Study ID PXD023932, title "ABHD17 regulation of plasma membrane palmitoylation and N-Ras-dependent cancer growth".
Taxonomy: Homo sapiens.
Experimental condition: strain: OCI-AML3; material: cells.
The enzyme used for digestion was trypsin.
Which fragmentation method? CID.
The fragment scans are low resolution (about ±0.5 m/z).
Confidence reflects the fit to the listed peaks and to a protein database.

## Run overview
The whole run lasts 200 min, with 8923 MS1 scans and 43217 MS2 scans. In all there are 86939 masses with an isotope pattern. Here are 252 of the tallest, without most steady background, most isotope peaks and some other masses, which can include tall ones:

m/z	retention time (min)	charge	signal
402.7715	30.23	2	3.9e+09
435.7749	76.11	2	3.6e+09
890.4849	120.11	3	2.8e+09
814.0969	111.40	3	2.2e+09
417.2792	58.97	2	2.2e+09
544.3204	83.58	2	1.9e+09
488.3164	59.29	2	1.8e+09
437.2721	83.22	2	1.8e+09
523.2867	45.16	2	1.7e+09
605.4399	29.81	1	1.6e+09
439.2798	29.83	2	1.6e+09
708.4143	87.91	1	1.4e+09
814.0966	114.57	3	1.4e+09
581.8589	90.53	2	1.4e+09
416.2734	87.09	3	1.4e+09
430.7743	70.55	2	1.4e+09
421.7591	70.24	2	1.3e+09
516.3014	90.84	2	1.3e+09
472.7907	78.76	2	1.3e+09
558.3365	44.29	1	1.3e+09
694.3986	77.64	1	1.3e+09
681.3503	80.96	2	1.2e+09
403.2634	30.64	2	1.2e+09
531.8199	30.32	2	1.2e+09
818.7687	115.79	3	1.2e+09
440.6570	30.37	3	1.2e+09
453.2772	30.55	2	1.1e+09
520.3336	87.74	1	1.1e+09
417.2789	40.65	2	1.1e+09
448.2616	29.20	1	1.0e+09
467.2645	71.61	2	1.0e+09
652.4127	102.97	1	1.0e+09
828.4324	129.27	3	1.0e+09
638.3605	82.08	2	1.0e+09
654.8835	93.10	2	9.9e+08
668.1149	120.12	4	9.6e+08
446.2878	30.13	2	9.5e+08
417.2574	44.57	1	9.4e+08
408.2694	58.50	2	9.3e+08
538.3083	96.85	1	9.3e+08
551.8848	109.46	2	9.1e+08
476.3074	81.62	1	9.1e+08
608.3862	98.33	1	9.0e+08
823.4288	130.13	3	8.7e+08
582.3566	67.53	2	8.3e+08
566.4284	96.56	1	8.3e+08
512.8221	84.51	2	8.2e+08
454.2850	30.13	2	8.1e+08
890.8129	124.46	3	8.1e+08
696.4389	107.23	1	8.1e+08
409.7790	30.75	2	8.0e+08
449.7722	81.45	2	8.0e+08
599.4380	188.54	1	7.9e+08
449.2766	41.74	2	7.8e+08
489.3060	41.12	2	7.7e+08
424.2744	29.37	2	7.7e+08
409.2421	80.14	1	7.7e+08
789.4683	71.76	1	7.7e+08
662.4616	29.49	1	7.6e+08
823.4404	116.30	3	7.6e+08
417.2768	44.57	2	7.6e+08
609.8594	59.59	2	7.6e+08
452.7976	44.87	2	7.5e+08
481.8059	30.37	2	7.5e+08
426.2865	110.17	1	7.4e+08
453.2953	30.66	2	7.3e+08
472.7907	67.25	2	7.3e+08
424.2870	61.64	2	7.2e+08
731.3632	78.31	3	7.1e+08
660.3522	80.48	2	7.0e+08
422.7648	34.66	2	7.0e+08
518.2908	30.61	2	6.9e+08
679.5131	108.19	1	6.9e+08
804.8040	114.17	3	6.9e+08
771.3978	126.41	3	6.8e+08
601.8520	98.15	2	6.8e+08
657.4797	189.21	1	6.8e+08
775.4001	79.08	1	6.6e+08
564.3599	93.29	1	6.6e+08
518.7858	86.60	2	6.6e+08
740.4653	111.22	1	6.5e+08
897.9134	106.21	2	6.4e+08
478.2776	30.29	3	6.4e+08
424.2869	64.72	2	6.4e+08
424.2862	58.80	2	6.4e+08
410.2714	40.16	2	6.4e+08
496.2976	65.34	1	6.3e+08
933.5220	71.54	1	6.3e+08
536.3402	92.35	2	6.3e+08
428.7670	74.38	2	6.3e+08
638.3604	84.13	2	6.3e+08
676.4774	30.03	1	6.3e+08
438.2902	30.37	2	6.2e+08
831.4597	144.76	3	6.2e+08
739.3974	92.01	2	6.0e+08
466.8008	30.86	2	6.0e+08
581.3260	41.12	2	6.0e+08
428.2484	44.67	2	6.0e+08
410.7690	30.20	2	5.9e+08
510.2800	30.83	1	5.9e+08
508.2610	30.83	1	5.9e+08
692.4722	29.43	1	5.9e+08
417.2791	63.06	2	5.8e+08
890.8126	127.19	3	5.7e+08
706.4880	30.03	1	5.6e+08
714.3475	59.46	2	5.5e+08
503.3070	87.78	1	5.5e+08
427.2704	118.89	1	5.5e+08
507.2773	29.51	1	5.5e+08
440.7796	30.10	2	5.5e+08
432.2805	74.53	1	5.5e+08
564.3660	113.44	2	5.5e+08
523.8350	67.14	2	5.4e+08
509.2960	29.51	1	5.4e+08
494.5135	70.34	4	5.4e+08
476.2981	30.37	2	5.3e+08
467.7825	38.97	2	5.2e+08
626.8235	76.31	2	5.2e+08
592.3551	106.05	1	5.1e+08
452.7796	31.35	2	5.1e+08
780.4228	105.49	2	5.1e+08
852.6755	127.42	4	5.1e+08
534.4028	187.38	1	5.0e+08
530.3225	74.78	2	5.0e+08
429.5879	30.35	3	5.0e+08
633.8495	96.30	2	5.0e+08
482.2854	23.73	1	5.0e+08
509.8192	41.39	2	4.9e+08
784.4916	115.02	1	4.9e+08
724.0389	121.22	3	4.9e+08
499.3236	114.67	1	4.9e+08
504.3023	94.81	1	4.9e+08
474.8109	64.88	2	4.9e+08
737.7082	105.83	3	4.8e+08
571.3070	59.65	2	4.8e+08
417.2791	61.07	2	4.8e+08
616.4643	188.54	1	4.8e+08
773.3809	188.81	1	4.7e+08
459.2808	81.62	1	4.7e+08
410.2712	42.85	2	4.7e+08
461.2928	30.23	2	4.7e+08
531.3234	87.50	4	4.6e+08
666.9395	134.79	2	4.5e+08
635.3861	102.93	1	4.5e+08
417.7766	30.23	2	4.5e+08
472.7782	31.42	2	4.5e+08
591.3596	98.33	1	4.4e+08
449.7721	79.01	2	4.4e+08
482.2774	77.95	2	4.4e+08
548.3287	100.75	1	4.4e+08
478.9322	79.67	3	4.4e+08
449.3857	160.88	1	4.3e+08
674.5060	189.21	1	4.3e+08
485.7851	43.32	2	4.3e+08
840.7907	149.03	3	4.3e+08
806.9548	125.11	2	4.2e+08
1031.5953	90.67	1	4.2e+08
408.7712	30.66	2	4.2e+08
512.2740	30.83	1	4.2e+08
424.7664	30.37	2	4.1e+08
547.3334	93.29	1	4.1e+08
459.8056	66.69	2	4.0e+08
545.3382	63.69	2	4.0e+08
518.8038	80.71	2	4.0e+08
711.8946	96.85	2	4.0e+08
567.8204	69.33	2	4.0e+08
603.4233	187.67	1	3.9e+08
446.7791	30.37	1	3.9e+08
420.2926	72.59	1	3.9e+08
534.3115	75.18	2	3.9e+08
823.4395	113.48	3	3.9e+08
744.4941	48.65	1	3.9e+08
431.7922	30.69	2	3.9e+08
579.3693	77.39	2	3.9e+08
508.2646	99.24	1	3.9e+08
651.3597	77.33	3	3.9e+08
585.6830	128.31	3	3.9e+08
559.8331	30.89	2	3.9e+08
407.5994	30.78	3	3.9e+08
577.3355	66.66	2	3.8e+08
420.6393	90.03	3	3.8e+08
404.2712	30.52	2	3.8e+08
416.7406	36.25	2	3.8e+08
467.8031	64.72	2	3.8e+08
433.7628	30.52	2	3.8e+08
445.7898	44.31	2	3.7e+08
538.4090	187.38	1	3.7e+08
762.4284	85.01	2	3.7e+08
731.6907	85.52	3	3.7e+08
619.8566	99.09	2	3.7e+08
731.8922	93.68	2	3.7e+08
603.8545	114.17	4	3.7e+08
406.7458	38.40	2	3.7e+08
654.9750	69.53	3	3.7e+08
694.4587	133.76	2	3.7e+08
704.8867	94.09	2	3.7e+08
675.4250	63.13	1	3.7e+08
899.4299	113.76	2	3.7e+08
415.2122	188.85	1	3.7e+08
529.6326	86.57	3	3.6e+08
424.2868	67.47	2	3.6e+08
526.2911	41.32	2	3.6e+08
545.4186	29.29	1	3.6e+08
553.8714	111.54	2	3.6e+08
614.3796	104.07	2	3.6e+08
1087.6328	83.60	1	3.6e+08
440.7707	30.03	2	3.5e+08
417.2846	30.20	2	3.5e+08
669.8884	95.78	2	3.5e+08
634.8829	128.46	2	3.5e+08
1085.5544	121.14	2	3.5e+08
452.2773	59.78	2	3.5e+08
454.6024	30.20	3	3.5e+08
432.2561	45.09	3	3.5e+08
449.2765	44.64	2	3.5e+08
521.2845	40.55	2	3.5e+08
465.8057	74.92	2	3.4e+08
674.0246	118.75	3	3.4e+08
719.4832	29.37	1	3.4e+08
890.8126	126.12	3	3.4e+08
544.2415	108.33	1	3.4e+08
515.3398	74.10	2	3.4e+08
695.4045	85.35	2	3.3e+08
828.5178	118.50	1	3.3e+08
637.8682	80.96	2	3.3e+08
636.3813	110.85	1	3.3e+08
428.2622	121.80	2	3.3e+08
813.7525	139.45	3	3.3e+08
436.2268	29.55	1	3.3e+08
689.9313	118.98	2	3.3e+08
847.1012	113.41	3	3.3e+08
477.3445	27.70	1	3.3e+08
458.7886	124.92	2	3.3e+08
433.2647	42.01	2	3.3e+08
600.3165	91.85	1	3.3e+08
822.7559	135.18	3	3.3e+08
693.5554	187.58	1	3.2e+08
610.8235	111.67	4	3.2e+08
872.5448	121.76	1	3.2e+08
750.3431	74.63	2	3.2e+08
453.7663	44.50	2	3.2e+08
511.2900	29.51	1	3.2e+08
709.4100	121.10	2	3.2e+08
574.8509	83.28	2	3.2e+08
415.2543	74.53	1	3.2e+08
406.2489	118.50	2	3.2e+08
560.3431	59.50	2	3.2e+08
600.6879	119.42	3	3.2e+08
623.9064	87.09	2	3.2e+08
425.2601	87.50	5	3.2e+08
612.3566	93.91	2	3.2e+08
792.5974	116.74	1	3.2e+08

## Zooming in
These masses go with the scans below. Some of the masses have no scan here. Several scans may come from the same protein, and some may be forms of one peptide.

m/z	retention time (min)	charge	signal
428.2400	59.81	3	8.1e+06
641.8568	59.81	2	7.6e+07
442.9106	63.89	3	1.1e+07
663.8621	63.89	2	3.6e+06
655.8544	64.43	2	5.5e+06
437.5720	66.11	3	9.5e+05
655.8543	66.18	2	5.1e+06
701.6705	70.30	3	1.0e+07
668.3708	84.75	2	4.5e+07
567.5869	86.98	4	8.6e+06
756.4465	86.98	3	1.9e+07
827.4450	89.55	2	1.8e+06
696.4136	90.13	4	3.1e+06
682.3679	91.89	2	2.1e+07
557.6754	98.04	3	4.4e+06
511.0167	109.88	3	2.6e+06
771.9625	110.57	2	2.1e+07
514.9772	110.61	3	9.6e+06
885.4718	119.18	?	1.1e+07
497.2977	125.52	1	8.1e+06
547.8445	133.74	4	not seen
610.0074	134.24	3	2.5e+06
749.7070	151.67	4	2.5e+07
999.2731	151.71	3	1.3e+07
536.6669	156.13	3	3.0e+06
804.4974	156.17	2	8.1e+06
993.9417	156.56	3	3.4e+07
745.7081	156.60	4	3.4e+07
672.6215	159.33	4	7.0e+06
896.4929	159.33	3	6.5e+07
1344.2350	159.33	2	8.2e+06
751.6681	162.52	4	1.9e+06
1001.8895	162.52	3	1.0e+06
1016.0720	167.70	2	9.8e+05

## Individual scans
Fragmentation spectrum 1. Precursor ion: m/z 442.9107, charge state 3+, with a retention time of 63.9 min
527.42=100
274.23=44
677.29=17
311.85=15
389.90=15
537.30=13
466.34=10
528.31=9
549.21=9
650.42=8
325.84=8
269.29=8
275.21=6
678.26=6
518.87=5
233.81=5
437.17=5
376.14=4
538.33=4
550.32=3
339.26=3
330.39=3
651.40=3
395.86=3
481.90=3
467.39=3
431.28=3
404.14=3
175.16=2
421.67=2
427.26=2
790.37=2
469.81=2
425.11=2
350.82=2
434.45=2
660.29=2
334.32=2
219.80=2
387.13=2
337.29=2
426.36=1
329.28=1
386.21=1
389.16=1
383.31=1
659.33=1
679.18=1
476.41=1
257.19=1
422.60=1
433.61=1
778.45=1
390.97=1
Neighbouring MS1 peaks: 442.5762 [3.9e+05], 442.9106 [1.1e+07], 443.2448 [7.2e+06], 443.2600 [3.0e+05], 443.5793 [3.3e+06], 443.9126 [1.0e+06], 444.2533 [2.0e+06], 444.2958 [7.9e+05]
Interpretation: [+229.1629]-VHAIQC[+57.0215]DVR
How sure: 99%
Other possibilities: none found
Identified fragments: 175.16 -> y_1, 233.81 -> b_2++, 269.29 -> b_3++, 274.23 -> y_2, 325.84 -> b_4++, 339.26 -> y_5++, 389.90 -> b_5++, 395.86 -> y_6++, 431.28 -> y_7++, 466.34 -> b_2, 467.39 -> b_2 isotope, 527.42 -> b_7++, 537.30 -> b_3, 538.33 -> b_3 isotope, 549.21 -> y_4, 550.32 -> y_4 isotope, 650.42 -> b_4, 651.40 -> b_4 isotope, 677.29 -> y_5, 678.26 -> y_5 isotope, 790.37 -> y_6

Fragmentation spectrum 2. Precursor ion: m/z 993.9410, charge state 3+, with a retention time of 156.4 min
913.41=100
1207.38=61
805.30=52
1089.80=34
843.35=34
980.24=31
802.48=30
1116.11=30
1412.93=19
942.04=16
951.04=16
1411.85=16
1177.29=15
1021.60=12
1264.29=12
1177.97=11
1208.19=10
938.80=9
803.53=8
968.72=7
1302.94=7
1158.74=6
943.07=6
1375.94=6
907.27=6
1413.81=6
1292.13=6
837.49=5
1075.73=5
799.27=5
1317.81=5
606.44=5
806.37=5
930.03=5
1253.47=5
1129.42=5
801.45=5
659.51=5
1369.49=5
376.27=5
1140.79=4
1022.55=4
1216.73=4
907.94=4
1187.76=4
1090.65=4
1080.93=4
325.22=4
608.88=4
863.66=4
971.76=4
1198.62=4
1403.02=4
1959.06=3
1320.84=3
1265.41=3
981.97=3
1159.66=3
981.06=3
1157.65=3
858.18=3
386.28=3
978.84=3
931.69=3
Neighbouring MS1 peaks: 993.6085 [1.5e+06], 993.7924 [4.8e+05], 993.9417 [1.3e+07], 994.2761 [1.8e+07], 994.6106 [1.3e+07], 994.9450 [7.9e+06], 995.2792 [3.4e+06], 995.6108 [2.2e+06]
Interpretation: [+42.0106]-SLPLNPK[+229.1629]PFLNGLTGK[+229.1629]PVMVK[+229.1629]
How sure: 99%
Other possibilities: none found
Identified fragments: 376.27 -> y_1, 606.44 -> y_3, 608.88 -> y_7++, 659.51 -> y_8++, 801.45 -> y_11++, 802.48 -> y_5, 803.53 -> y_5 isotope, 805.30 -> y_16+++, 843.35 -> y_17+++, 858.18 -> y_12++, 913.41 -> y_19+++, 931.69 -> y_13++, 951.04 -> y_20+++, 980.24 -> y_14++, 1021.60 -> b_7, 1022.55 -> b_7 isotope, 1089.80 -> b_16++, 1158.74 -> y_15++, 1187.76 -> b_18++, 1207.38 -> y_16++, 1216.73 -> y_7, 1253.47 -> b_19++, 1264.29 -> y_17++, 1302.94 -> b_20++, 1317.81 -> y_8, 1320.84 -> y_18++, 1369.49 -> y_19++, 1412.93 -> y_9-H2O, 1959.06 -> y_14

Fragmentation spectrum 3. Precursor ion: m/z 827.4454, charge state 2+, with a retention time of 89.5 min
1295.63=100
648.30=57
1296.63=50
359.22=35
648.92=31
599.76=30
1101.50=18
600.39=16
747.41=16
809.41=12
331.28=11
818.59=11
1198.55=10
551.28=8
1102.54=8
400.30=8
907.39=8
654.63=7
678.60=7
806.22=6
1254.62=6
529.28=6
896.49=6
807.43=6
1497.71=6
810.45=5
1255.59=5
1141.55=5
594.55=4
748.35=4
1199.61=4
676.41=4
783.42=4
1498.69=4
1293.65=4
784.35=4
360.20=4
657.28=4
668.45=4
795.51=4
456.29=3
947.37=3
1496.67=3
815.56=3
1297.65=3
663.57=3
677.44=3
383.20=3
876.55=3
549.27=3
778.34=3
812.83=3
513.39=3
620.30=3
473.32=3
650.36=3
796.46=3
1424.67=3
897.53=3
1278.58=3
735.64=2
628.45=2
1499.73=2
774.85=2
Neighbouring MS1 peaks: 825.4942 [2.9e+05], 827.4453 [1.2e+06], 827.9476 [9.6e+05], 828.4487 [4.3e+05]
Interpretation: [+229.1629]-EPPPGAEAYIPQR
How sure: 99%
Other possibilities: none found
Identified fragments: 331.28 -> a_1, 359.22 -> b_1, 360.20 -> b_1 isotope, 383.20 -> y_3-NH3, 400.30 -> y_3, 456.29 -> b_2, 513.39 -> y_4, 551.28 -> y_10++, 599.76 -> y_11++, 648.30 -> y_12++, 650.36 -> b_4, 676.41 -> y_5, 747.41 -> y_6, 748.35 -> y_6 isotope, 778.34 -> b_6, 818.59 -> precursor-H2O++, 876.55 -> y_7, 907.39 -> b_7, 947.37 -> y_8, 1101.50 -> y_10, 1102.54 -> y_10 isotope, 1141.55 -> b_9, 1198.55 -> y_11, 1199.61 -> y_11 isotope, 1254.62 -> b_10, 1255.59 -> b_10 isotope, 1278.58 -> y_12-NH3, 1295.63 -> y_12, 1296.63 -> y_12 isotope

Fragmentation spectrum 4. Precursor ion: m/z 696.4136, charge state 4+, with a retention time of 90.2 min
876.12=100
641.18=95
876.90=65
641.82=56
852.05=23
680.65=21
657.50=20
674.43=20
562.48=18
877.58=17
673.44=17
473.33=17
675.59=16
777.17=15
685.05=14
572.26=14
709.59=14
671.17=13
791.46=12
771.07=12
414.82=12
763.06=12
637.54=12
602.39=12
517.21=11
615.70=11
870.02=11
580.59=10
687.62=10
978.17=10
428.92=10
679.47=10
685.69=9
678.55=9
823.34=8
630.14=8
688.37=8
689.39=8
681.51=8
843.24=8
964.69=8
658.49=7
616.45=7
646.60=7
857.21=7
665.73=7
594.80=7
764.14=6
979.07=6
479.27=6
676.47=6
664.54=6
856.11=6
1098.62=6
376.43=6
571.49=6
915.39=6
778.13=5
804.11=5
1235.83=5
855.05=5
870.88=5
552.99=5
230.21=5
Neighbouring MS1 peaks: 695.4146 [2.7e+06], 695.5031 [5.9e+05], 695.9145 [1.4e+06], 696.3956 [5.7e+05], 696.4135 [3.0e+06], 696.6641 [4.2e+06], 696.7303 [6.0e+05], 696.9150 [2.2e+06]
Interpretation: [+229.1629]-SGPK[+229.1629]PFSAPK[+229.1629]PQTS[+27.9949]PSPK[+229.1629]
How sure: 45%
Other possibilities: [+229.1629]-SGPK[+229.1629]PFSAPK[+229.1629]PQT[+27.9949]SPSPK[+229.1629] (confidence 25%); [+229.1629]-SGPK[+229.1629]PFSAPK[+229.1629]PQTSPS[+27.9949]PK[+229.1629] (confidence 10%); anything else (confidence 20%)
The fragments leave the site open.
Identified fragments for the first candidate: 376.43 -> y_1, 414.82 -> b_4++, 473.33 -> y_2, 562.48 -> b_10+++, 580.59 -> b_7++, 637.54 -> b_12+++, 657.50 -> y_4, 658.49 -> y_4 isotope, 664.54 -> b_9++, 671.17 -> b_13+++, 709.59 -> b_14+++, 771.07 -> b_16+++, 777.17 -> y_10++, 843.24 -> b_10++, 856.11 -> y_12++, 978.17 -> y_14++, 1098.62 -> y_8

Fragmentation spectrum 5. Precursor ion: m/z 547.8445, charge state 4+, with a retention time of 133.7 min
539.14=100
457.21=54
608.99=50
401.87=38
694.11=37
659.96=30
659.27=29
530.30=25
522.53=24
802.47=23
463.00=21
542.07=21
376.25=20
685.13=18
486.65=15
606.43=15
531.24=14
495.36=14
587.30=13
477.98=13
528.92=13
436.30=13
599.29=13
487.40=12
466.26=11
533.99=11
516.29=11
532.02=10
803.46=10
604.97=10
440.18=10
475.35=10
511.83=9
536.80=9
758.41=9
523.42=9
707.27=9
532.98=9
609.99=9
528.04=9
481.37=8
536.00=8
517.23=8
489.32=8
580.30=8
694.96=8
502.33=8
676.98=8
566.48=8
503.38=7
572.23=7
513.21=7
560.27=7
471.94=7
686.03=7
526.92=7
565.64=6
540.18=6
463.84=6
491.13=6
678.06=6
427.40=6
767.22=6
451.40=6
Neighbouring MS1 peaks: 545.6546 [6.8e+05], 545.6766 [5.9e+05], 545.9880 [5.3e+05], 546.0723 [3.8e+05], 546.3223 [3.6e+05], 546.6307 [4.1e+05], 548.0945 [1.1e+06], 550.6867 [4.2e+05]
Relative to scan 2, this peptide measures about 791.45 Da lighter. The peaks in common include that scan's y_1, y_3, y_5 and y_7++. Shifted by that mass, divided by the ion's charge: that scan's b_16++ to 694.11 (b_9++ here).
Interpretation: [+229.1629]-PFLNGLTGK[+229.1629]PVMVK[+229.1629]
How sure: 99%
Other possibilities: none found
Identified fragments: 376.25 -> y_1, 401.87 -> y_5++, 457.21 -> y_2-H2O, 475.35 -> y_2, 587.30 -> b_3, 606.43 -> y_3, 608.99 -> y_7++, 694.11 -> b_9++, 758.41 -> b_5, 802.47 -> y_5, 803.46 -> y_5 isotope

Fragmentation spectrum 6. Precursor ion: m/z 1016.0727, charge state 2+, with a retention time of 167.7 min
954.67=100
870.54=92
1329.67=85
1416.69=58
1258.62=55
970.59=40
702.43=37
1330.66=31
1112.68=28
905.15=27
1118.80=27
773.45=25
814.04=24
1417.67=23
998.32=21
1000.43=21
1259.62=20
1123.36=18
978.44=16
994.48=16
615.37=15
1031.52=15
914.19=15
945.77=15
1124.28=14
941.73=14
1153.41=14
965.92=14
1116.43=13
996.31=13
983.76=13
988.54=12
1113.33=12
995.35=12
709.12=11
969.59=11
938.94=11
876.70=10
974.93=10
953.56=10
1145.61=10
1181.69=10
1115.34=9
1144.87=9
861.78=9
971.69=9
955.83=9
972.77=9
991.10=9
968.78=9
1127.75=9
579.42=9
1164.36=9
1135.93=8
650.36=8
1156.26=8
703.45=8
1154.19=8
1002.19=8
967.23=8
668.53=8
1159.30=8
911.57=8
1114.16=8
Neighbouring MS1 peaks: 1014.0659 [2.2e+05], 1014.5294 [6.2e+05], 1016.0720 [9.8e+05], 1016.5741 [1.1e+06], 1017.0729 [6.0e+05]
Interpretation: [+229.1629]-LNVTSTWNLASPLLSVS
How sure: 75%
Other possibilities: anything else (confidence 25%)
Identified fragments: 615.37 -> y_6, 702.43 -> y_7, 703.45 -> y_7 isotope, 773.45 -> y_8, 1000.43 -> y_10, 1031.52 -> b_7, 1145.61 -> b_8, 1258.62 -> b_9, 1259.62 -> b_9 isotope, 1329.67 -> b_10, 1330.66 -> b_10 isotope, 1416.69 -> b_11, 1417.67 -> b_11 isotope

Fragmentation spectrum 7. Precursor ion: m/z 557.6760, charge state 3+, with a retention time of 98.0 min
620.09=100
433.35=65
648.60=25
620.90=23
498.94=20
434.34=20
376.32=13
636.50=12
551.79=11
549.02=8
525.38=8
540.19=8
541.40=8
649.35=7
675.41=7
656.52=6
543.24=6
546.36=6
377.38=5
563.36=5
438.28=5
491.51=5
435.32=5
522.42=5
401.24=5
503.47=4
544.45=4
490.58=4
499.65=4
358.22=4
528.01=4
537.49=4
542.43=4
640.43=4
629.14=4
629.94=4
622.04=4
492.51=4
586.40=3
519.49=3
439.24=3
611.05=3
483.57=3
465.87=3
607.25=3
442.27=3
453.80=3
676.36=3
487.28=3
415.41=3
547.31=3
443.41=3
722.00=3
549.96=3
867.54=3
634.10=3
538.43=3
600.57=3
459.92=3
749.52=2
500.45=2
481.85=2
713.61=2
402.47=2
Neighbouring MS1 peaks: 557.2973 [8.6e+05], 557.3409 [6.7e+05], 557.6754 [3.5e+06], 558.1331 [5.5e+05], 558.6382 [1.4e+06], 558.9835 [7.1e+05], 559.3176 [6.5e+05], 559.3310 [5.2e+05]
Interpretation: K[+229.1629]EPAVLELEGK[+229.1629]
How sure: 30%
Other possibilities: [+229.1629]-KEPAVLELEGK[+229.1629] (confidence 20%); anything else (confidence 50%)
The fragments leave the site open.
Identified fragments for the first candidate: 376.32 -> y_1, 433.35 -> y_2, 487.28 -> b_2, 498.94 -> b_7++, 551.79 -> precursor-H2O+++, 620.09 -> b_9++, 648.60 -> b_10++ or y_10-H2O++, 675.41 -> y_4, 676.36 -> y_4 isotope, 867.54 -> b_6

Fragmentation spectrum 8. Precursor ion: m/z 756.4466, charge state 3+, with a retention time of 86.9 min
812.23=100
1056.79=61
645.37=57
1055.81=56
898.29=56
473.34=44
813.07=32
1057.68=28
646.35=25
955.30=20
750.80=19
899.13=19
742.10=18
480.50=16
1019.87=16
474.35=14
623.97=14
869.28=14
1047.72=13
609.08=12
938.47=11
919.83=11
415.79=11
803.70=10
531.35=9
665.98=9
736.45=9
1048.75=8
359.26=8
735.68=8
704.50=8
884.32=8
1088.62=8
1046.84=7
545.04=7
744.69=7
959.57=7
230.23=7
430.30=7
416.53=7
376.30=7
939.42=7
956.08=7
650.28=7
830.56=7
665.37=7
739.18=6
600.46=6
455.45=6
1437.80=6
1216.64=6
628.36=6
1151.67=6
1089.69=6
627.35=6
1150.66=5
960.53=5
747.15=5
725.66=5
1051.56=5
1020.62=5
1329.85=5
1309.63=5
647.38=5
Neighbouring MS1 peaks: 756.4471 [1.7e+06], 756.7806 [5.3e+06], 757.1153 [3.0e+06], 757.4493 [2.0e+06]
Interpretation: [+229.1629]-EATNPPVIQEEK[+229.1629]PK[+229.1629]
How sure: 99%
Other possibilities: none found
Identified fragments: 359.26 -> b_1, 376.30 -> y_1, 415.79 -> y_3++, 430.30 -> b_2, 473.34 -> y_2, 474.35 -> y_2 isotope, 480.50 -> y_4++, 531.35 -> b_3, 545.04 -> y_5++, 609.08 -> y_6++, 627.35 -> b_4-H2O, 628.36 -> b_4-NH3, 645.37 -> b_4, 646.35 -> b_4 isotope, 665.37 -> y_7++, 750.80 -> precursor-H2O+++, 812.23 -> y_10++, 830.56 -> y_3, 869.28 -> y_11++, 898.29 -> b_12++, 919.83 -> y_12++, 938.47 -> b_7, 939.42 -> b_7 isotope, 955.30 -> y_13++, 959.57 -> y_4, 960.53 -> y_4 isotope, 1051.56 -> b_8, 1088.62 -> y_5, 1089.69 -> y_5 isotope, 1216.64 -> y_6, 1329.85 -> y_7, 1437.80 -> b_11

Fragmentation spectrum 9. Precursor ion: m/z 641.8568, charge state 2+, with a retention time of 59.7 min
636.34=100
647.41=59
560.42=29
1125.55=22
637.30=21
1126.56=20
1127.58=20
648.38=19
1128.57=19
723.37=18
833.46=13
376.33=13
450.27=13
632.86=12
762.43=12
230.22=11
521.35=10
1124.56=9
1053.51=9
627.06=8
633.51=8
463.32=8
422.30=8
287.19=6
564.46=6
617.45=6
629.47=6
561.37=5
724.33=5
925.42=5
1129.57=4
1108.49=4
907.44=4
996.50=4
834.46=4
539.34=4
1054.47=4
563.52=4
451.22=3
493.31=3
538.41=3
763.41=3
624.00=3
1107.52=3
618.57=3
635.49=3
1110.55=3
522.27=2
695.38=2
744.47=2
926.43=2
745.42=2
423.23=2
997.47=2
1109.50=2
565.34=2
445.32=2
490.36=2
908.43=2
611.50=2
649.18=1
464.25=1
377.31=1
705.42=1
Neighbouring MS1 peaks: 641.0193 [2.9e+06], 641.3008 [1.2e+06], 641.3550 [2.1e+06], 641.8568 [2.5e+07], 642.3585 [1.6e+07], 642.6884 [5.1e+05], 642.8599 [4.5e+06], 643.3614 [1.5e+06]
Interpretation: [+229.1629]-GYADSPSK[+229.1629]
How sure: 99%
Other possibilities: none found
Identified fragments: 287.19 -> b_1, 376.33 -> y_1, 377.31 -> y_1 isotope, 422.30 -> a_2, 445.32 -> y_2-H2O, 450.27 -> b_2, 451.22 -> b_2 isotope, 463.32 -> y_2, 464.25 -> y_2 isotope, 493.31 -> a_3, 521.35 -> b_3, 522.27 -> b_3 isotope, 560.42 -> y_3, 561.37 -> y_3 isotope, 629.47 -> y_4-H2O, 632.86 -> precursor-H2O++, 636.34 -> b_4, 637.30 -> b_4 isotope, 647.41 -> y_4, 648.38 -> y_4 isotope, 695.38 -> a_5, 723.37 -> b_5, 724.33 -> b_5 isotope, 744.47 -> y_5-H2O, 762.43 -> y_5, 763.41 -> y_5 isotope, 833.46 -> y_6, 834.46 -> y_6 isotope, 907.44 -> b_7, 908.43 -> b_7 isotope, 996.50 -> y_7, 997.47 -> y_7 isotope

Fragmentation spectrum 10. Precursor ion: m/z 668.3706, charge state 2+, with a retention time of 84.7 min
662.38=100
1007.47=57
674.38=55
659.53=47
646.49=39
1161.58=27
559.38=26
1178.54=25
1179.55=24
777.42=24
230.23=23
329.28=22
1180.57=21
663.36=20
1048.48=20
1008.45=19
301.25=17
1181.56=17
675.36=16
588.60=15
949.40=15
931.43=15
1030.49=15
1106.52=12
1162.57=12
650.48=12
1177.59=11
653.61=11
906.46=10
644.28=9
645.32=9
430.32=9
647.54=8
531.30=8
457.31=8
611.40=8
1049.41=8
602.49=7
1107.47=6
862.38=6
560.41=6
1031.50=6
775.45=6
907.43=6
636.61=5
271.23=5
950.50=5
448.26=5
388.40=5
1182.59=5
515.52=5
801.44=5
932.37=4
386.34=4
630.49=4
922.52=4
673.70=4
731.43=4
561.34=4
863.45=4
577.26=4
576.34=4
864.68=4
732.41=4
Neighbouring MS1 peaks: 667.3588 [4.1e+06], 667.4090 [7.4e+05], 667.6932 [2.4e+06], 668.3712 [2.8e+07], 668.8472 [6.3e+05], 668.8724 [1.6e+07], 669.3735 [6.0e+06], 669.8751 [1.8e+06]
Interpretation: [+229.1629]-VTEDTSSVLR
How sure: 99%
Other possibilities: none found
Identified fragments: 271.23 -> y_2-NH3, 301.25 -> a_1, 329.28 -> b_1, 430.32 -> b_2, 457.31 -> y_4-NH3, 531.30 -> a_3, 559.38 -> b_3, 560.41 -> b_3 isotope, 644.28 -> y_6-H2O, 659.53 -> precursor-H2O++, 662.38 -> y_6, 663.36 -> y_6 isotope, 674.38 -> b_4, 675.36 -> b_4 isotope, 775.45 -> b_5, 777.42 -> y_7, 862.38 -> b_6, 863.45 -> b_6 isotope, 906.46 -> y_8, 907.43 -> y_8 isotope, 931.43 -> b_7-H2O, 932.37 -> b_7-H2O isotope, 949.40 -> b_7, 950.50 -> b_7 isotope, 1007.47 -> y_9, 1008.45 -> y_9 isotope, 1030.49 -> b_8-H2O, 1031.50 -> b_8-H2O isotope, 1048.48 -> b_8, 1049.41 -> b_8 isotope, 1161.58 -> b_9, 1162.57 -> b_9 isotope

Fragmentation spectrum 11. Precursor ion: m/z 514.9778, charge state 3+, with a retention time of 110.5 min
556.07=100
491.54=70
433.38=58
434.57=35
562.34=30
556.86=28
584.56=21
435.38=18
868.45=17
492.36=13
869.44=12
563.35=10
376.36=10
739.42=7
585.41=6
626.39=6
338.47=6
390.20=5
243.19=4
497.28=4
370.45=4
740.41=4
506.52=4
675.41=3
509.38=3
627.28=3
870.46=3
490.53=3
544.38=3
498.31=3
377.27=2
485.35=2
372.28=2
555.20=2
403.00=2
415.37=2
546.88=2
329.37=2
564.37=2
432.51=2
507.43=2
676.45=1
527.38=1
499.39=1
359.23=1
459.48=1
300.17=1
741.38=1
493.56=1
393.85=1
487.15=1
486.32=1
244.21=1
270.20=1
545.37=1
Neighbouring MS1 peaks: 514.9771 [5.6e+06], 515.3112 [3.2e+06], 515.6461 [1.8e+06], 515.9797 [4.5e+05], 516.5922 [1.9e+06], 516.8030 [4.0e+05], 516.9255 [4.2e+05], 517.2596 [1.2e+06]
Interpretation: [+229.1629]-EPAVLELEGK[+229.1629]
How sure: 99%
Other possibilities: none found
Identified fragments: 370.45 -> b_5++, 376.36 -> y_1, 377.27 -> y_1 isotope, 433.38 -> y_2, 491.54 -> b_7++, 556.07 -> b_8++, 562.34 -> y_3, 563.35 -> y_3 isotope, 584.56 -> b_9++, 626.39 -> b_4, 627.28 -> b_4 isotope, 675.41 -> y_4, 676.45 -> y_4 isotope, 739.42 -> b_5, 740.41 -> b_5 isotope, 868.45 -> b_6, 869.44 -> b_6 isotope

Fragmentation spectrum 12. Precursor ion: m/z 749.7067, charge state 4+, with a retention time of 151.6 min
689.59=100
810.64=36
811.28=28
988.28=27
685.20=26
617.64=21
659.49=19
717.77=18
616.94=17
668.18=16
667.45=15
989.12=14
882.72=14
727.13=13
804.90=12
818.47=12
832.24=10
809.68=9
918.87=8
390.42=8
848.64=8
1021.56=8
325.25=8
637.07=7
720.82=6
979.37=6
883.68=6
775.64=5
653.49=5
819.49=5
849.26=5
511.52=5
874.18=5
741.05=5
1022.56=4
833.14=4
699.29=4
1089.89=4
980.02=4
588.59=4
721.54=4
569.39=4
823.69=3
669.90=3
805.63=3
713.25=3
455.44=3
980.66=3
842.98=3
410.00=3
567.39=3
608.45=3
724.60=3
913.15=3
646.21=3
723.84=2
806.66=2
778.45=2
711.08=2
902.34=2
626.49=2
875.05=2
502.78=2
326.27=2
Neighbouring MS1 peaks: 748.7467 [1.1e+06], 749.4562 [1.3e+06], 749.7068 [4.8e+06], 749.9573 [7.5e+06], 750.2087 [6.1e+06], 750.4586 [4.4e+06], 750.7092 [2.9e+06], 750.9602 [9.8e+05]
Relative to scan 2, the neutral mass is about 16.00 Da heavier. Recurring here: scan 2's b_7 and b_16++. Shifted by that mass, divided by the ion's charge: scan 2's y_5 to 818.47, y_7++ to 616.94, y_8++ to 667.45, y_11++ to 809.68, y_14++ to 988.28.
Interpretation: [+42.0106]-SLPLNPK[+229.1629]PFLNGLTGK[+229.1629]PVM[+15.9949]VK[+229.1629]
How sure: 99%
Other possibilities: none found
Identified fragments: 567.39 -> b_5, 616.94 -> y_7++, 659.49 -> y_14+++, 667.45 -> y_8++, 689.59 -> b_10++, 721.54 -> y_4, 727.13 -> b_16+++, 775.64 -> b_12++, 809.68 -> y_11++, 810.64 -> y_16+++, 818.47 -> y_5, 819.49 -> y_5 isotope, 832.24 -> b_13++, 882.72 -> b_14++, 918.87 -> y_19+++, 988.28 -> y_14++, 1021.56 -> b_7, 1022.56 -> b_7 isotope, 1089.89 -> b_16++

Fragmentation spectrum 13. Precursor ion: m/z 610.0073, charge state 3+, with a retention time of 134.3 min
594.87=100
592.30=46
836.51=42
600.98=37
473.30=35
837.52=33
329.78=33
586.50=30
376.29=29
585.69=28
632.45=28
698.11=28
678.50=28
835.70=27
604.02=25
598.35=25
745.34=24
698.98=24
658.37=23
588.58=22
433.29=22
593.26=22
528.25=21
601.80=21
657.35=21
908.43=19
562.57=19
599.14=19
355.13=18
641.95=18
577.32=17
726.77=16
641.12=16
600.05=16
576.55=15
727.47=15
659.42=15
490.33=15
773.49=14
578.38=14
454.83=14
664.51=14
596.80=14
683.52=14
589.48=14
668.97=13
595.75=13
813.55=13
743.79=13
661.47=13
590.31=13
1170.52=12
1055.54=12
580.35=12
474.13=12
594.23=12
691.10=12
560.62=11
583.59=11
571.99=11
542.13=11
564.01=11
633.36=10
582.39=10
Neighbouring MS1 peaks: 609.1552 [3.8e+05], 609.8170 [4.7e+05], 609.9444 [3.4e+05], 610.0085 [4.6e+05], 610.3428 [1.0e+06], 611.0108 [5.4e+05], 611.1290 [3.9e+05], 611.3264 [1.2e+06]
Interpretation: [+229.1629]-GFPTIYFS[+27.9949]PANK[+229.1629]
How sure: 90%
Other possibilities: none found
Identified fragments: 329.78 -> y_4++, 376.29 -> y_1, 454.83 -> b_6++, 473.30 -> y_2-NH3, 474.13 -> y_2-NH3 isotope, 490.33 -> y_2, 528.25 -> b_7++, 632.45 -> b_4, 633.36 -> b_4 isotope, 658.37 -> y_4, 698.11 -> y_10++, 726.77 -> b_11++, 745.34 -> b_5, 773.49 -> y_5, 908.43 -> b_6, 1055.54 -> b_7, 1170.52 -> b_8

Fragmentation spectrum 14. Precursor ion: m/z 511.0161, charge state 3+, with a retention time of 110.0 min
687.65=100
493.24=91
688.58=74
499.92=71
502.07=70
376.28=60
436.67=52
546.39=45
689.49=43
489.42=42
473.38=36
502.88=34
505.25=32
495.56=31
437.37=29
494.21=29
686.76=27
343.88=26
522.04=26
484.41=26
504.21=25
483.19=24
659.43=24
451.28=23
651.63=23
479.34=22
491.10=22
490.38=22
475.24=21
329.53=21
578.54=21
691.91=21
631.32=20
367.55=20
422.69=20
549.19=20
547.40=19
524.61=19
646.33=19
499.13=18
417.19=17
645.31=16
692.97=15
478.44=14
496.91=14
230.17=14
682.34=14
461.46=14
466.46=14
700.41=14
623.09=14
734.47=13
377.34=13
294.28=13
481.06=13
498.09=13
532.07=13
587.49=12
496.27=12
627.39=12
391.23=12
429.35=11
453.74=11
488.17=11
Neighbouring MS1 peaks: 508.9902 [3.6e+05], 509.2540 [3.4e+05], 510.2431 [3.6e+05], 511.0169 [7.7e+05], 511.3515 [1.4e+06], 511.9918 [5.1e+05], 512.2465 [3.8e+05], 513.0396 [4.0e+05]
Interpretation: [+229.1629]-K[+229.1629]VWIGIK[+229.1629]
How sure: 99%
Other possibilities: none found
Identified fragments: 294.28 -> b_1++, 343.88 -> b_2++, 376.28 -> y_1, 377.34 -> y_1 isotope, 489.42 -> y_2, 493.24 -> b_4++, 505.25 -> precursor-H2O+++, 522.04 -> b_5++, 546.39 -> y_3, 547.40 -> y_3 isotope, 578.54 -> b_6++, 587.49 -> b_1, 659.43 -> y_4

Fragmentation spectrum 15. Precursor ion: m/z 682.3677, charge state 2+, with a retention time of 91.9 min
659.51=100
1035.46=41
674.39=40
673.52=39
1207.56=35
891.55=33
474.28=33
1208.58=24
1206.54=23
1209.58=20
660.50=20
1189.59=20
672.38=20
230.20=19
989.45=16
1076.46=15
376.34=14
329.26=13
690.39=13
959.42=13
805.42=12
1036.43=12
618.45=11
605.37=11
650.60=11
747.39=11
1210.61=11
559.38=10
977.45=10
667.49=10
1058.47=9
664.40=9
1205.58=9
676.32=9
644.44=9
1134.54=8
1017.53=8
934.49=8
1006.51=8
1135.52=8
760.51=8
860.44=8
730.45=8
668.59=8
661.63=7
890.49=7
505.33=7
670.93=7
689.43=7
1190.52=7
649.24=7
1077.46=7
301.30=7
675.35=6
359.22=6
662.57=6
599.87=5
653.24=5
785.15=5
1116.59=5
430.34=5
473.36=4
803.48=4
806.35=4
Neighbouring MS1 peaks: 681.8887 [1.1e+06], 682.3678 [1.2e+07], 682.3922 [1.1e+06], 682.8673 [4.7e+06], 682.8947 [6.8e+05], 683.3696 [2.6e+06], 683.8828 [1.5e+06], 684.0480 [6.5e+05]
Relative to scan 10, this peptide measures about 27.99 Da heavier. Recurring here: scan 10's b_1, b_2, b_3 and b_4. Moved by the same mass: that scan's b_5 to 803.48, b_6 to 890.49, b_7 to 977.45, b_8 to 1076.46, b_9 to 1189.59.
Interpretation: [+229.1629]-VTEDT[+27.9949]SSVLR
How sure: 80%
Other possibilities: [+229.1629]-VTEDTS[+27.9949]SVLR (confidence 10%)
The fragments leave the site open.
Identified fragments for the first candidate: 301.30 -> a_1, 329.26 -> b_1, 430.34 -> b_2, 474.28 -> y_4, 559.38 -> b_3, 672.38 -> y_6-H2O, 673.52 -> precursor-H2O++, 674.39 -> b_4, 675.35 -> b_4 isotope, 690.39 -> y_6, 803.48 -> b_5, 805.42 -> y_7, 806.35 -> y_7 isotope, 890.49 -> b_6, 934.49 -> y_8, 959.42 -> b_7-H2O, 977.45 -> b_7, 1017.53 -> y_9-H2O, 1035.46 -> y_9, 1036.43 -> y_9 isotope, 1058.47 -> b_8-H2O, 1076.46 -> b_8, 1077.46 -> b_8 isotope, 1189.59 -> b_9, 1190.52 -> b_9 isotope

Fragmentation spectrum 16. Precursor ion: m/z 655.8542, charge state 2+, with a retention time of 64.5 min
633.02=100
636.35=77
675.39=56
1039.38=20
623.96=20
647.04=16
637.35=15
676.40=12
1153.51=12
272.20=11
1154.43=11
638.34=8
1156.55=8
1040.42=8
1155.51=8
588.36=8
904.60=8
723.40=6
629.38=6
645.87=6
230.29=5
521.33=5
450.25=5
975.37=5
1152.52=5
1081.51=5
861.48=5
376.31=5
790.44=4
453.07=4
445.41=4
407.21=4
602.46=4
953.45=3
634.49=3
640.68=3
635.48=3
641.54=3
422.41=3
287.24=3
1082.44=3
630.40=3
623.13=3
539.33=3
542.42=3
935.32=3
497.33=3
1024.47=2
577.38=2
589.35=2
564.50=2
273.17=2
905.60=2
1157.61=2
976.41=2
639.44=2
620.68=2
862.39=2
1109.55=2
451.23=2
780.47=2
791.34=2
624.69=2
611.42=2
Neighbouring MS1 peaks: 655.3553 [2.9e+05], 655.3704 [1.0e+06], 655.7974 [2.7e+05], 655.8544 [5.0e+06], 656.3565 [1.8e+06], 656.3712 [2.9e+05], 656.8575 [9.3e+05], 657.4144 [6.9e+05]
Compared with scan 9, this peptide measures about 27.99 Da heavier. The peaks in common include that scan's b_1, b_2, b_3, b_4, b_5 and y_1. Shifted by that mass: that scan's b_7 to 935.32, y_3 to 588.36, y_4 to 675.39, y_5 to 790.44, y_6 to 861.48.
Interpretation: [+229.1629]-GYADSPS[+27.9949]K[+229.1629]
How sure: 85%
Other possibilities: anything else (confidence 15%)
Identified fragments: 287.24 -> b_1, 376.31 -> y_1, 450.25 -> b_2, 451.23 -> b_2 isotope, 521.33 -> b_3, 588.36 -> y_3, 589.35 -> y_3 isotope, 636.35 -> b_4, 637.35 -> b_4 isotope, 647.04 -> precursor-H2O++, 675.39 -> y_4, 676.40 -> y_4 isotope, 723.40 -> b_5, 790.44 -> y_5, 791.34 -> y_5 isotope, 861.48 -> y_6, 862.39 -> y_6 isotope, 935.32 -> b_7, 1024.47 -> y_7

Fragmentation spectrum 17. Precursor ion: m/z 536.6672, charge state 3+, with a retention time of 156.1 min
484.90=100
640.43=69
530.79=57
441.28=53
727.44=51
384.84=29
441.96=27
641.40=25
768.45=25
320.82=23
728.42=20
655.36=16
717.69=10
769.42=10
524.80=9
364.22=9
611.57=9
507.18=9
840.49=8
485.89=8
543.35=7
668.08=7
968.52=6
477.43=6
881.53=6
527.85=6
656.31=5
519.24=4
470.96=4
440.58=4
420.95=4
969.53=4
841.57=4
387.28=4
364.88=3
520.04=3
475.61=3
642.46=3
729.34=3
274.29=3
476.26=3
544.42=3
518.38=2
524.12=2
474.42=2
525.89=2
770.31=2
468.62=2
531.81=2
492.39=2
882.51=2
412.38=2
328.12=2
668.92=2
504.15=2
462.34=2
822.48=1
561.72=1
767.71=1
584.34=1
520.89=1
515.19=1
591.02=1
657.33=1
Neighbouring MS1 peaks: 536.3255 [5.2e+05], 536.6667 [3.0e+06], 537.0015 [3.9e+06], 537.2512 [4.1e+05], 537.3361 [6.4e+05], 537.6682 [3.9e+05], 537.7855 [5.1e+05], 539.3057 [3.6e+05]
Interpretation: [+229.1629]-APWALLSPGVLVR
How sure: 99%
Other possibilities: none found
Identified fragments: 274.29 -> y_2, 320.82 -> y_6++, 364.22 -> y_7++, 384.84 -> b_5++, 387.28 -> y_3, 420.95 -> y_8++, 441.28 -> b_6++, 477.43 -> y_9++, 484.90 -> b_7++, 524.80 -> b_8-H2O++ or b_8-NH3++, 530.79 -> precursor-H2O+++, 543.35 -> y_5, 544.42 -> y_5 isotope, 611.57 -> b_10++, 640.43 -> y_6, 641.40 -> y_6 isotope, 655.36 -> b_4, 656.31 -> b_4 isotope, 668.08 -> b_11++, 717.69 -> b_12++, 727.44 -> y_7, 728.42 -> y_7 isotope, 768.45 -> b_5, 769.42 -> b_5 isotope, 840.49 -> y_8, 841.57 -> y_8 isotope, 881.53 -> b_6, 882.51 -> b_6 isotope, 968.52 -> b_7, 969.53 -> b_7 isotope

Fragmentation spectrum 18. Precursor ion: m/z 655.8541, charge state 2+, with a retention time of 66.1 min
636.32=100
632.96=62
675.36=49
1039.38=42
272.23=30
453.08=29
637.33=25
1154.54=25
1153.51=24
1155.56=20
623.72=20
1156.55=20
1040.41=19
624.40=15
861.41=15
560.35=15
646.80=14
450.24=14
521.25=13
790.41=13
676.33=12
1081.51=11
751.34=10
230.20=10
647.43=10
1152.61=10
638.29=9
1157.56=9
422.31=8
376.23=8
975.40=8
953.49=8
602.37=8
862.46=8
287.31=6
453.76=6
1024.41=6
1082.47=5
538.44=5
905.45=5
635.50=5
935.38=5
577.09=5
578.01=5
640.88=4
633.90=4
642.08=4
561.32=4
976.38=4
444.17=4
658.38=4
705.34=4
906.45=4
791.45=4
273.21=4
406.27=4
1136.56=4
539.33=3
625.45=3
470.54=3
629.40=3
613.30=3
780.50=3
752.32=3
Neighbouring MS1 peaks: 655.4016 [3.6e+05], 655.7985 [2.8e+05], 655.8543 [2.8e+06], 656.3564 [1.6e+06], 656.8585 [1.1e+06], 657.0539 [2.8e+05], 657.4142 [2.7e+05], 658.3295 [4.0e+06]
The same precursor as scan 16, but 2 min later. A modification may sit on another residue here, which would move the fragments between the two sites. Shared peaks include that scan's b_3, b_4, b_7, y_1, y_4, y_5, y_6 and y_7.
Interpretation: [+229.1629]-GYADS[+27.9949]PSK[+229.1629]
How sure: 90%
Other possibilities: none found
Identified fragments: 287.31 -> b_1, 376.23 -> y_1, 422.31 -> a_2 or y_6-H2O++, 450.24 -> b_2, 521.25 -> b_3, 560.35 -> y_3, 561.32 -> y_3 isotope, 636.32 -> b_4, 637.33 -> b_4 isotope, 646.80 -> precursor-H2O++, 658.38 -> y_4-NH3, 675.36 -> y_4, 676.33 -> y_4 isotope, 751.34 -> b_5, 752.32 -> b_5 isotope, 790.41 -> y_5, 791.45 -> y_5 isotope, 861.41 -> y_6, 862.46 -> y_6 isotope, 935.38 -> b_7, 1024.41 -> y_7

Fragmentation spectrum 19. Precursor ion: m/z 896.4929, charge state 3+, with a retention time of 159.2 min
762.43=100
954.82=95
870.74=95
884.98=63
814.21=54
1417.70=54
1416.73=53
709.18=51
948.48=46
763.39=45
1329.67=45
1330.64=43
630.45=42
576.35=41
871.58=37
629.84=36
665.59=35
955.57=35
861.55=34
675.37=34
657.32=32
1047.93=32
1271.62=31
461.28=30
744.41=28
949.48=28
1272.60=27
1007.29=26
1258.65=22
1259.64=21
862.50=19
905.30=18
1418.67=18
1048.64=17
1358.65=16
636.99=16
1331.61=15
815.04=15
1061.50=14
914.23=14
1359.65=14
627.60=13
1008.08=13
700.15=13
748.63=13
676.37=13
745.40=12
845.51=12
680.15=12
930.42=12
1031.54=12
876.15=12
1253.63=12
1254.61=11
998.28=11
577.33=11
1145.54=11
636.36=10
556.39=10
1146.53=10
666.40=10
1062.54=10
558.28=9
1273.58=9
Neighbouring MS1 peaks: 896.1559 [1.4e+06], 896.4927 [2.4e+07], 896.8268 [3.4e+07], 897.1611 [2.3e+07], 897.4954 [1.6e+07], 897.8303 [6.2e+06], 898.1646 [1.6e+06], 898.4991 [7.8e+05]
Interpretation: [+229.1629]-LNVTSTWNLASPLLSVSVDGTQR
How sure: 99%
Other possibilities: none found
Identified fragments: 461.28 -> y_4, 556.39 -> b_3, 558.28 -> y_5-H2O, 576.35 -> y_5, 577.33 -> y_5 isotope, 636.36 -> y_12++, 657.32 -> b_4, 675.37 -> y_6, 676.37 -> y_6 isotope, 680.15 -> y_13++, 700.15 -> b_11-H2O++, 709.18 -> b_11++, 744.41 -> b_5, 745.40 -> b_5 isotope, 748.63 -> b_12-H2O++, 762.43 -> y_7, 763.39 -> y_7 isotope, 814.21 -> b_13++, 845.51 -> b_6, 861.55 -> y_8, 862.50 -> y_8 isotope, 870.74 -> b_14++, 905.30 -> b_15-H2O++, 914.23 -> b_15++, 930.42 -> y_9-H2O, 948.48 -> y_9, 949.48 -> y_9 isotope, 954.82 -> b_16-H2O++, 998.28 -> b_17-H2O++, 1007.29 -> b_17++ or y_19-H2O++, 1031.54 -> b_7, 1061.50 -> y_10, 1062.54 -> y_10 isotope, 1145.54 -> b_8, 1258.65 -> b_9, 1259.64 -> b_9 isotope, 1271.62 -> y_12, 1272.60 -> y_12 isotope, 1329.67 -> b_10, 1330.64 -> b_10 isotope, 1358.65 -> y_13, 1359.65 -> y_13 isotope, 1416.73 -> b_11, 1417.70 -> b_11 isotope

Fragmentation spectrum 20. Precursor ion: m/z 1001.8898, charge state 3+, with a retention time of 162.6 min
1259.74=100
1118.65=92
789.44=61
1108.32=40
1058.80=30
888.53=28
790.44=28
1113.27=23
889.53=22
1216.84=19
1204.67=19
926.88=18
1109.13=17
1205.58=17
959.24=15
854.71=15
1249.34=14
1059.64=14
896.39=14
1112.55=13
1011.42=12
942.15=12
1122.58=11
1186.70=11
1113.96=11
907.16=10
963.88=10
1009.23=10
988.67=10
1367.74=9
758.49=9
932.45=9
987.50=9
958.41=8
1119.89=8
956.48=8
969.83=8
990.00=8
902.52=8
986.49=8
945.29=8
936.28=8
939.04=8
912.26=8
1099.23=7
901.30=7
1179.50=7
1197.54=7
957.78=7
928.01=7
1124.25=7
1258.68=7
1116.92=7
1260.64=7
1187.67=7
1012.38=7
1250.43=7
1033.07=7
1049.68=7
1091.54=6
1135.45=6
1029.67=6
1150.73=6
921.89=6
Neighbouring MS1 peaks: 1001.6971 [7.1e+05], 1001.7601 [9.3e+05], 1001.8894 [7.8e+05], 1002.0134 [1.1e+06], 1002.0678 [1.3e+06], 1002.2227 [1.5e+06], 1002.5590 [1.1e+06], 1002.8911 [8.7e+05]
Interpretation: [+229.1629]-GAAFLSITTIYAETGSGFVVPSASAK[+229.1629]
How sure: 90%
Other possibilities: none found
Identified fragments: 758.49 -> b_6-H2O, 789.44 -> y_6, 790.44 -> y_6 isotope, 888.53 -> y_7, 907.16 -> b_16++, 987.50 -> y_8, 1009.23 -> b_18++, 1058.80 -> b_19++, 1091.54 -> b_9, 1108.32 -> b_20++, 1186.70 -> b_10-H2O, 1187.67 -> b_10-H2O isotope, 1204.67 -> b_10, 1205.58 -> b_10 isotope, 1367.74 -> b_11

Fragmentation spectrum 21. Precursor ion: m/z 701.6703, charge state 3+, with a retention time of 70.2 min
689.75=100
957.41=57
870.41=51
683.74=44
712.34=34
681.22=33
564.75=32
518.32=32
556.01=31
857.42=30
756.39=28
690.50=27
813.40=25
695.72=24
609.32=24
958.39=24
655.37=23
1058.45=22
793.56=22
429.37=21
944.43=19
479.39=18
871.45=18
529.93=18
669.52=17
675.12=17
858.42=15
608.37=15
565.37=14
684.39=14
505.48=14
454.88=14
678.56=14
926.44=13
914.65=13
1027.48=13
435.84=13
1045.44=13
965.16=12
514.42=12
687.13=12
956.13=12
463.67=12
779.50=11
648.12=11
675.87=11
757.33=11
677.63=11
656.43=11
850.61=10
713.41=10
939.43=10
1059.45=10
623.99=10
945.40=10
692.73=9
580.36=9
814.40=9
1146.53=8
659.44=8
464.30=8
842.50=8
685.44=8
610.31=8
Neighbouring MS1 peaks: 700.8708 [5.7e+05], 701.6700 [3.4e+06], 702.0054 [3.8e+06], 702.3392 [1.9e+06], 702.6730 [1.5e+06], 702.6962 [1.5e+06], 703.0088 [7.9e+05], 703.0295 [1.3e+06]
Interpretation: [+229.1629]-YSEFTSTTSGTGHNQTR
How sure: 99%
Other possibilities: none found
Identified fragments: 435.84 -> y_8++, 479.39 -> y_9++, 518.32 -> y_4, 529.93 -> y_10++, 564.75 -> b_8-H2O++, 580.36 -> y_11++, 609.32 -> b_3, 610.31 -> b_3 isotope, 623.99 -> y_12++, 655.37 -> y_5, 656.43 -> y_5 isotope, 712.34 -> y_6, 713.41 -> y_6 isotope, 756.39 -> b_4, 757.33 -> b_4 isotope, 793.56 -> b_13++, 813.40 -> y_7, 814.40 -> y_7 isotope, 850.61 -> b_14++, 857.42 -> b_5, 858.42 -> b_5 isotope, 870.41 -> y_8, 871.45 -> y_8 isotope, 914.65 -> b_15++, 926.44 -> b_6-H2O, 944.43 -> b_6, 945.40 -> b_6 isotope, 957.41 -> y_9, 958.39 -> y_9 isotope, 965.16 -> b_16++, 1027.48 -> b_7-H2O, 1045.44 -> b_7, 1058.45 -> y_10, 1059.45 -> y_10 isotope, 1146.53 -> b_8

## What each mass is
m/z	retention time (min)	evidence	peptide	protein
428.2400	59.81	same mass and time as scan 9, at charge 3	[+229.1629]-GYADSPSK[+229.1629]	CAP1
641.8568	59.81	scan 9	[+229.1629]-GYADSPSK[+229.1629]	CAP1
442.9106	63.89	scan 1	[+229.1629]-VHAIQC[+57.0215]DVR	DECR1
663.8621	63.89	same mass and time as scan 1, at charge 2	[+229.1629]-VHAIQC[+57.0215]DVR	DECR1
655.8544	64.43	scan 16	[+229.1629]-GYADSPS[+27.9949]K[+229.1629]	CAP1
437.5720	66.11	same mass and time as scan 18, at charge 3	[+229.1629]-GYADS[+27.9949]PSK[+229.1629]	CAP1
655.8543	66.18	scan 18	[+229.1629]-GYADS[+27.9949]PSK[+229.1629]	CAP1
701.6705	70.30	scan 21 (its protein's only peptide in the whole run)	[+229.1629]-YSEFTSTTSGTGHNQTR	ADGRE5 (rests on one peptide)
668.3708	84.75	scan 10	[+229.1629]-VTEDTSSVLR	PCCA
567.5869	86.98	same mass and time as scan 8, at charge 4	[+229.1629]-EATNPPVIQEEK[+229.1629]PK[+229.1629]	PDIA3
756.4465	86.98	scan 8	[+229.1629]-EATNPPVIQEEK[+229.1629]PK[+229.1629]	PDIA3
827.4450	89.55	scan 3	[+229.1629]-EPPPGAEAYIPQR	ATP11A
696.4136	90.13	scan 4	[+229.1629]-SGPK[+229.1629]PFSAPK[+229.1629]PQTS[+27.9949]PSPK[+229.1629] (site uncertain)	CAP1
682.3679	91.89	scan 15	[+229.1629]-VTEDT[+27.9949]SSVLR (site uncertain)	PCCA
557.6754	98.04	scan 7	K[+229.1629]EPAVLELEGK[+229.1629] (only a guess)	CAP1, if the peptide is right
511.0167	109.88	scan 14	[+229.1629]-K[+229.1629]VWIGIK[+229.1629]	NSF
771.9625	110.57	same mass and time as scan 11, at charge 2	[+229.1629]-EPAVLELEGK[+229.1629]	CAP1
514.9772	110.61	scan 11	[+229.1629]-EPAVLELEGK[+229.1629]	CAP1
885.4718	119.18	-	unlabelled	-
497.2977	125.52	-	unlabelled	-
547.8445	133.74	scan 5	[+229.1629]-PFLNGLTGK[+229.1629]PVMVK[+229.1629]	SNRPF
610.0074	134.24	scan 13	[+229.1629]-GFPTIYFS[+27.9949]PANK[+229.1629]	PDIA3
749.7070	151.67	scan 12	[+42.0106]-SLPLNPK[+229.1629]PFLNGLTGK[+229.1629]PVM[+15.9949]VK[+229.1629]	SNRPF
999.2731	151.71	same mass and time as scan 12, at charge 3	[+42.0106]-SLPLNPK[+229.1629]PFLNGLTGK[+229.1629]PVM[+15.9949]VK[+229.1629]	SNRPF
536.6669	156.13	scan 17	[+229.1629]-APWALLSPGVLVR	ZDHHC12
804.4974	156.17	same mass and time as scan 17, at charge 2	[+229.1629]-APWALLSPGVLVR	ZDHHC12
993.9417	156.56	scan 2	[+42.0106]-SLPLNPK[+229.1629]PFLNGLTGK[+229.1629]PVMVK[+229.1629]	SNRPF
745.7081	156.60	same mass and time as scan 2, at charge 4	[+42.0106]-SLPLNPK[+229.1629]PFLNGLTGK[+229.1629]PVMVK[+229.1629]	SNRPF
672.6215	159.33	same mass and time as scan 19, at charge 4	[+229.1629]-LNVTSTWNLASPLLSVSVDGTQR	PCCA
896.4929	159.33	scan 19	[+229.1629]-LNVTSTWNLASPLLSVSVDGTQR	PCCA
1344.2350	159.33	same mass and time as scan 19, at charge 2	[+229.1629]-LNVTSTWNLASPLLSVSVDGTQR	PCCA
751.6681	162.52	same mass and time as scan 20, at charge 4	[+229.1629]-GAAFLSITTIYAETGSGFVVPSASAK[+229.1629]	DECR1
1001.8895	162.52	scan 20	[+229.1629]-GAAFLSITTIYAETGSGFVVPSASAK[+229.1629]	DECR1
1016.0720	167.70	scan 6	[+229.1629]-LNVTSTWNLASPLLSVS (uncertain)	PCCA, if the peptide is right

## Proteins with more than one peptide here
- Scans 1 and 20: 2 peptides of 2,4-dienoyl-CoA reductase [(3E)-enoyl-CoA-producing], mitochondrial (DECR1, Q16698). These scans cover residues 111-119 and 189-214 of its 335 residues.
- Scans 2, 5 and 12: 2 peptides of Small nuclear ribonucleoprotein F (SNRPF, P62306). These scans cover residues 2-22 of its 86 residues.
- Scans 4, 9, 11, 16 and 18: 3 peptides of Adenylyl cyclase-associated protein 1 (CAP1, Q01518). These scans cover residues 30-37, 295-312 and 318-327 of its 475 residues. Scan 7 may belong here too.
- Scans 8 and 13: 2 peptides of Protein disulfide-isomerase A3 (PDIA3, P30101). These scans cover residues 449-460 and 483-496 of its 505 residues.
- Scans 10, 15 and 19: 2 peptides of Propionyl-CoA carboxylase alpha chain, mitochondrial (PCCA, P05165). These scans cover residues 590-612 and 654-663 of its 728 residues. Scan 6 may belong here too.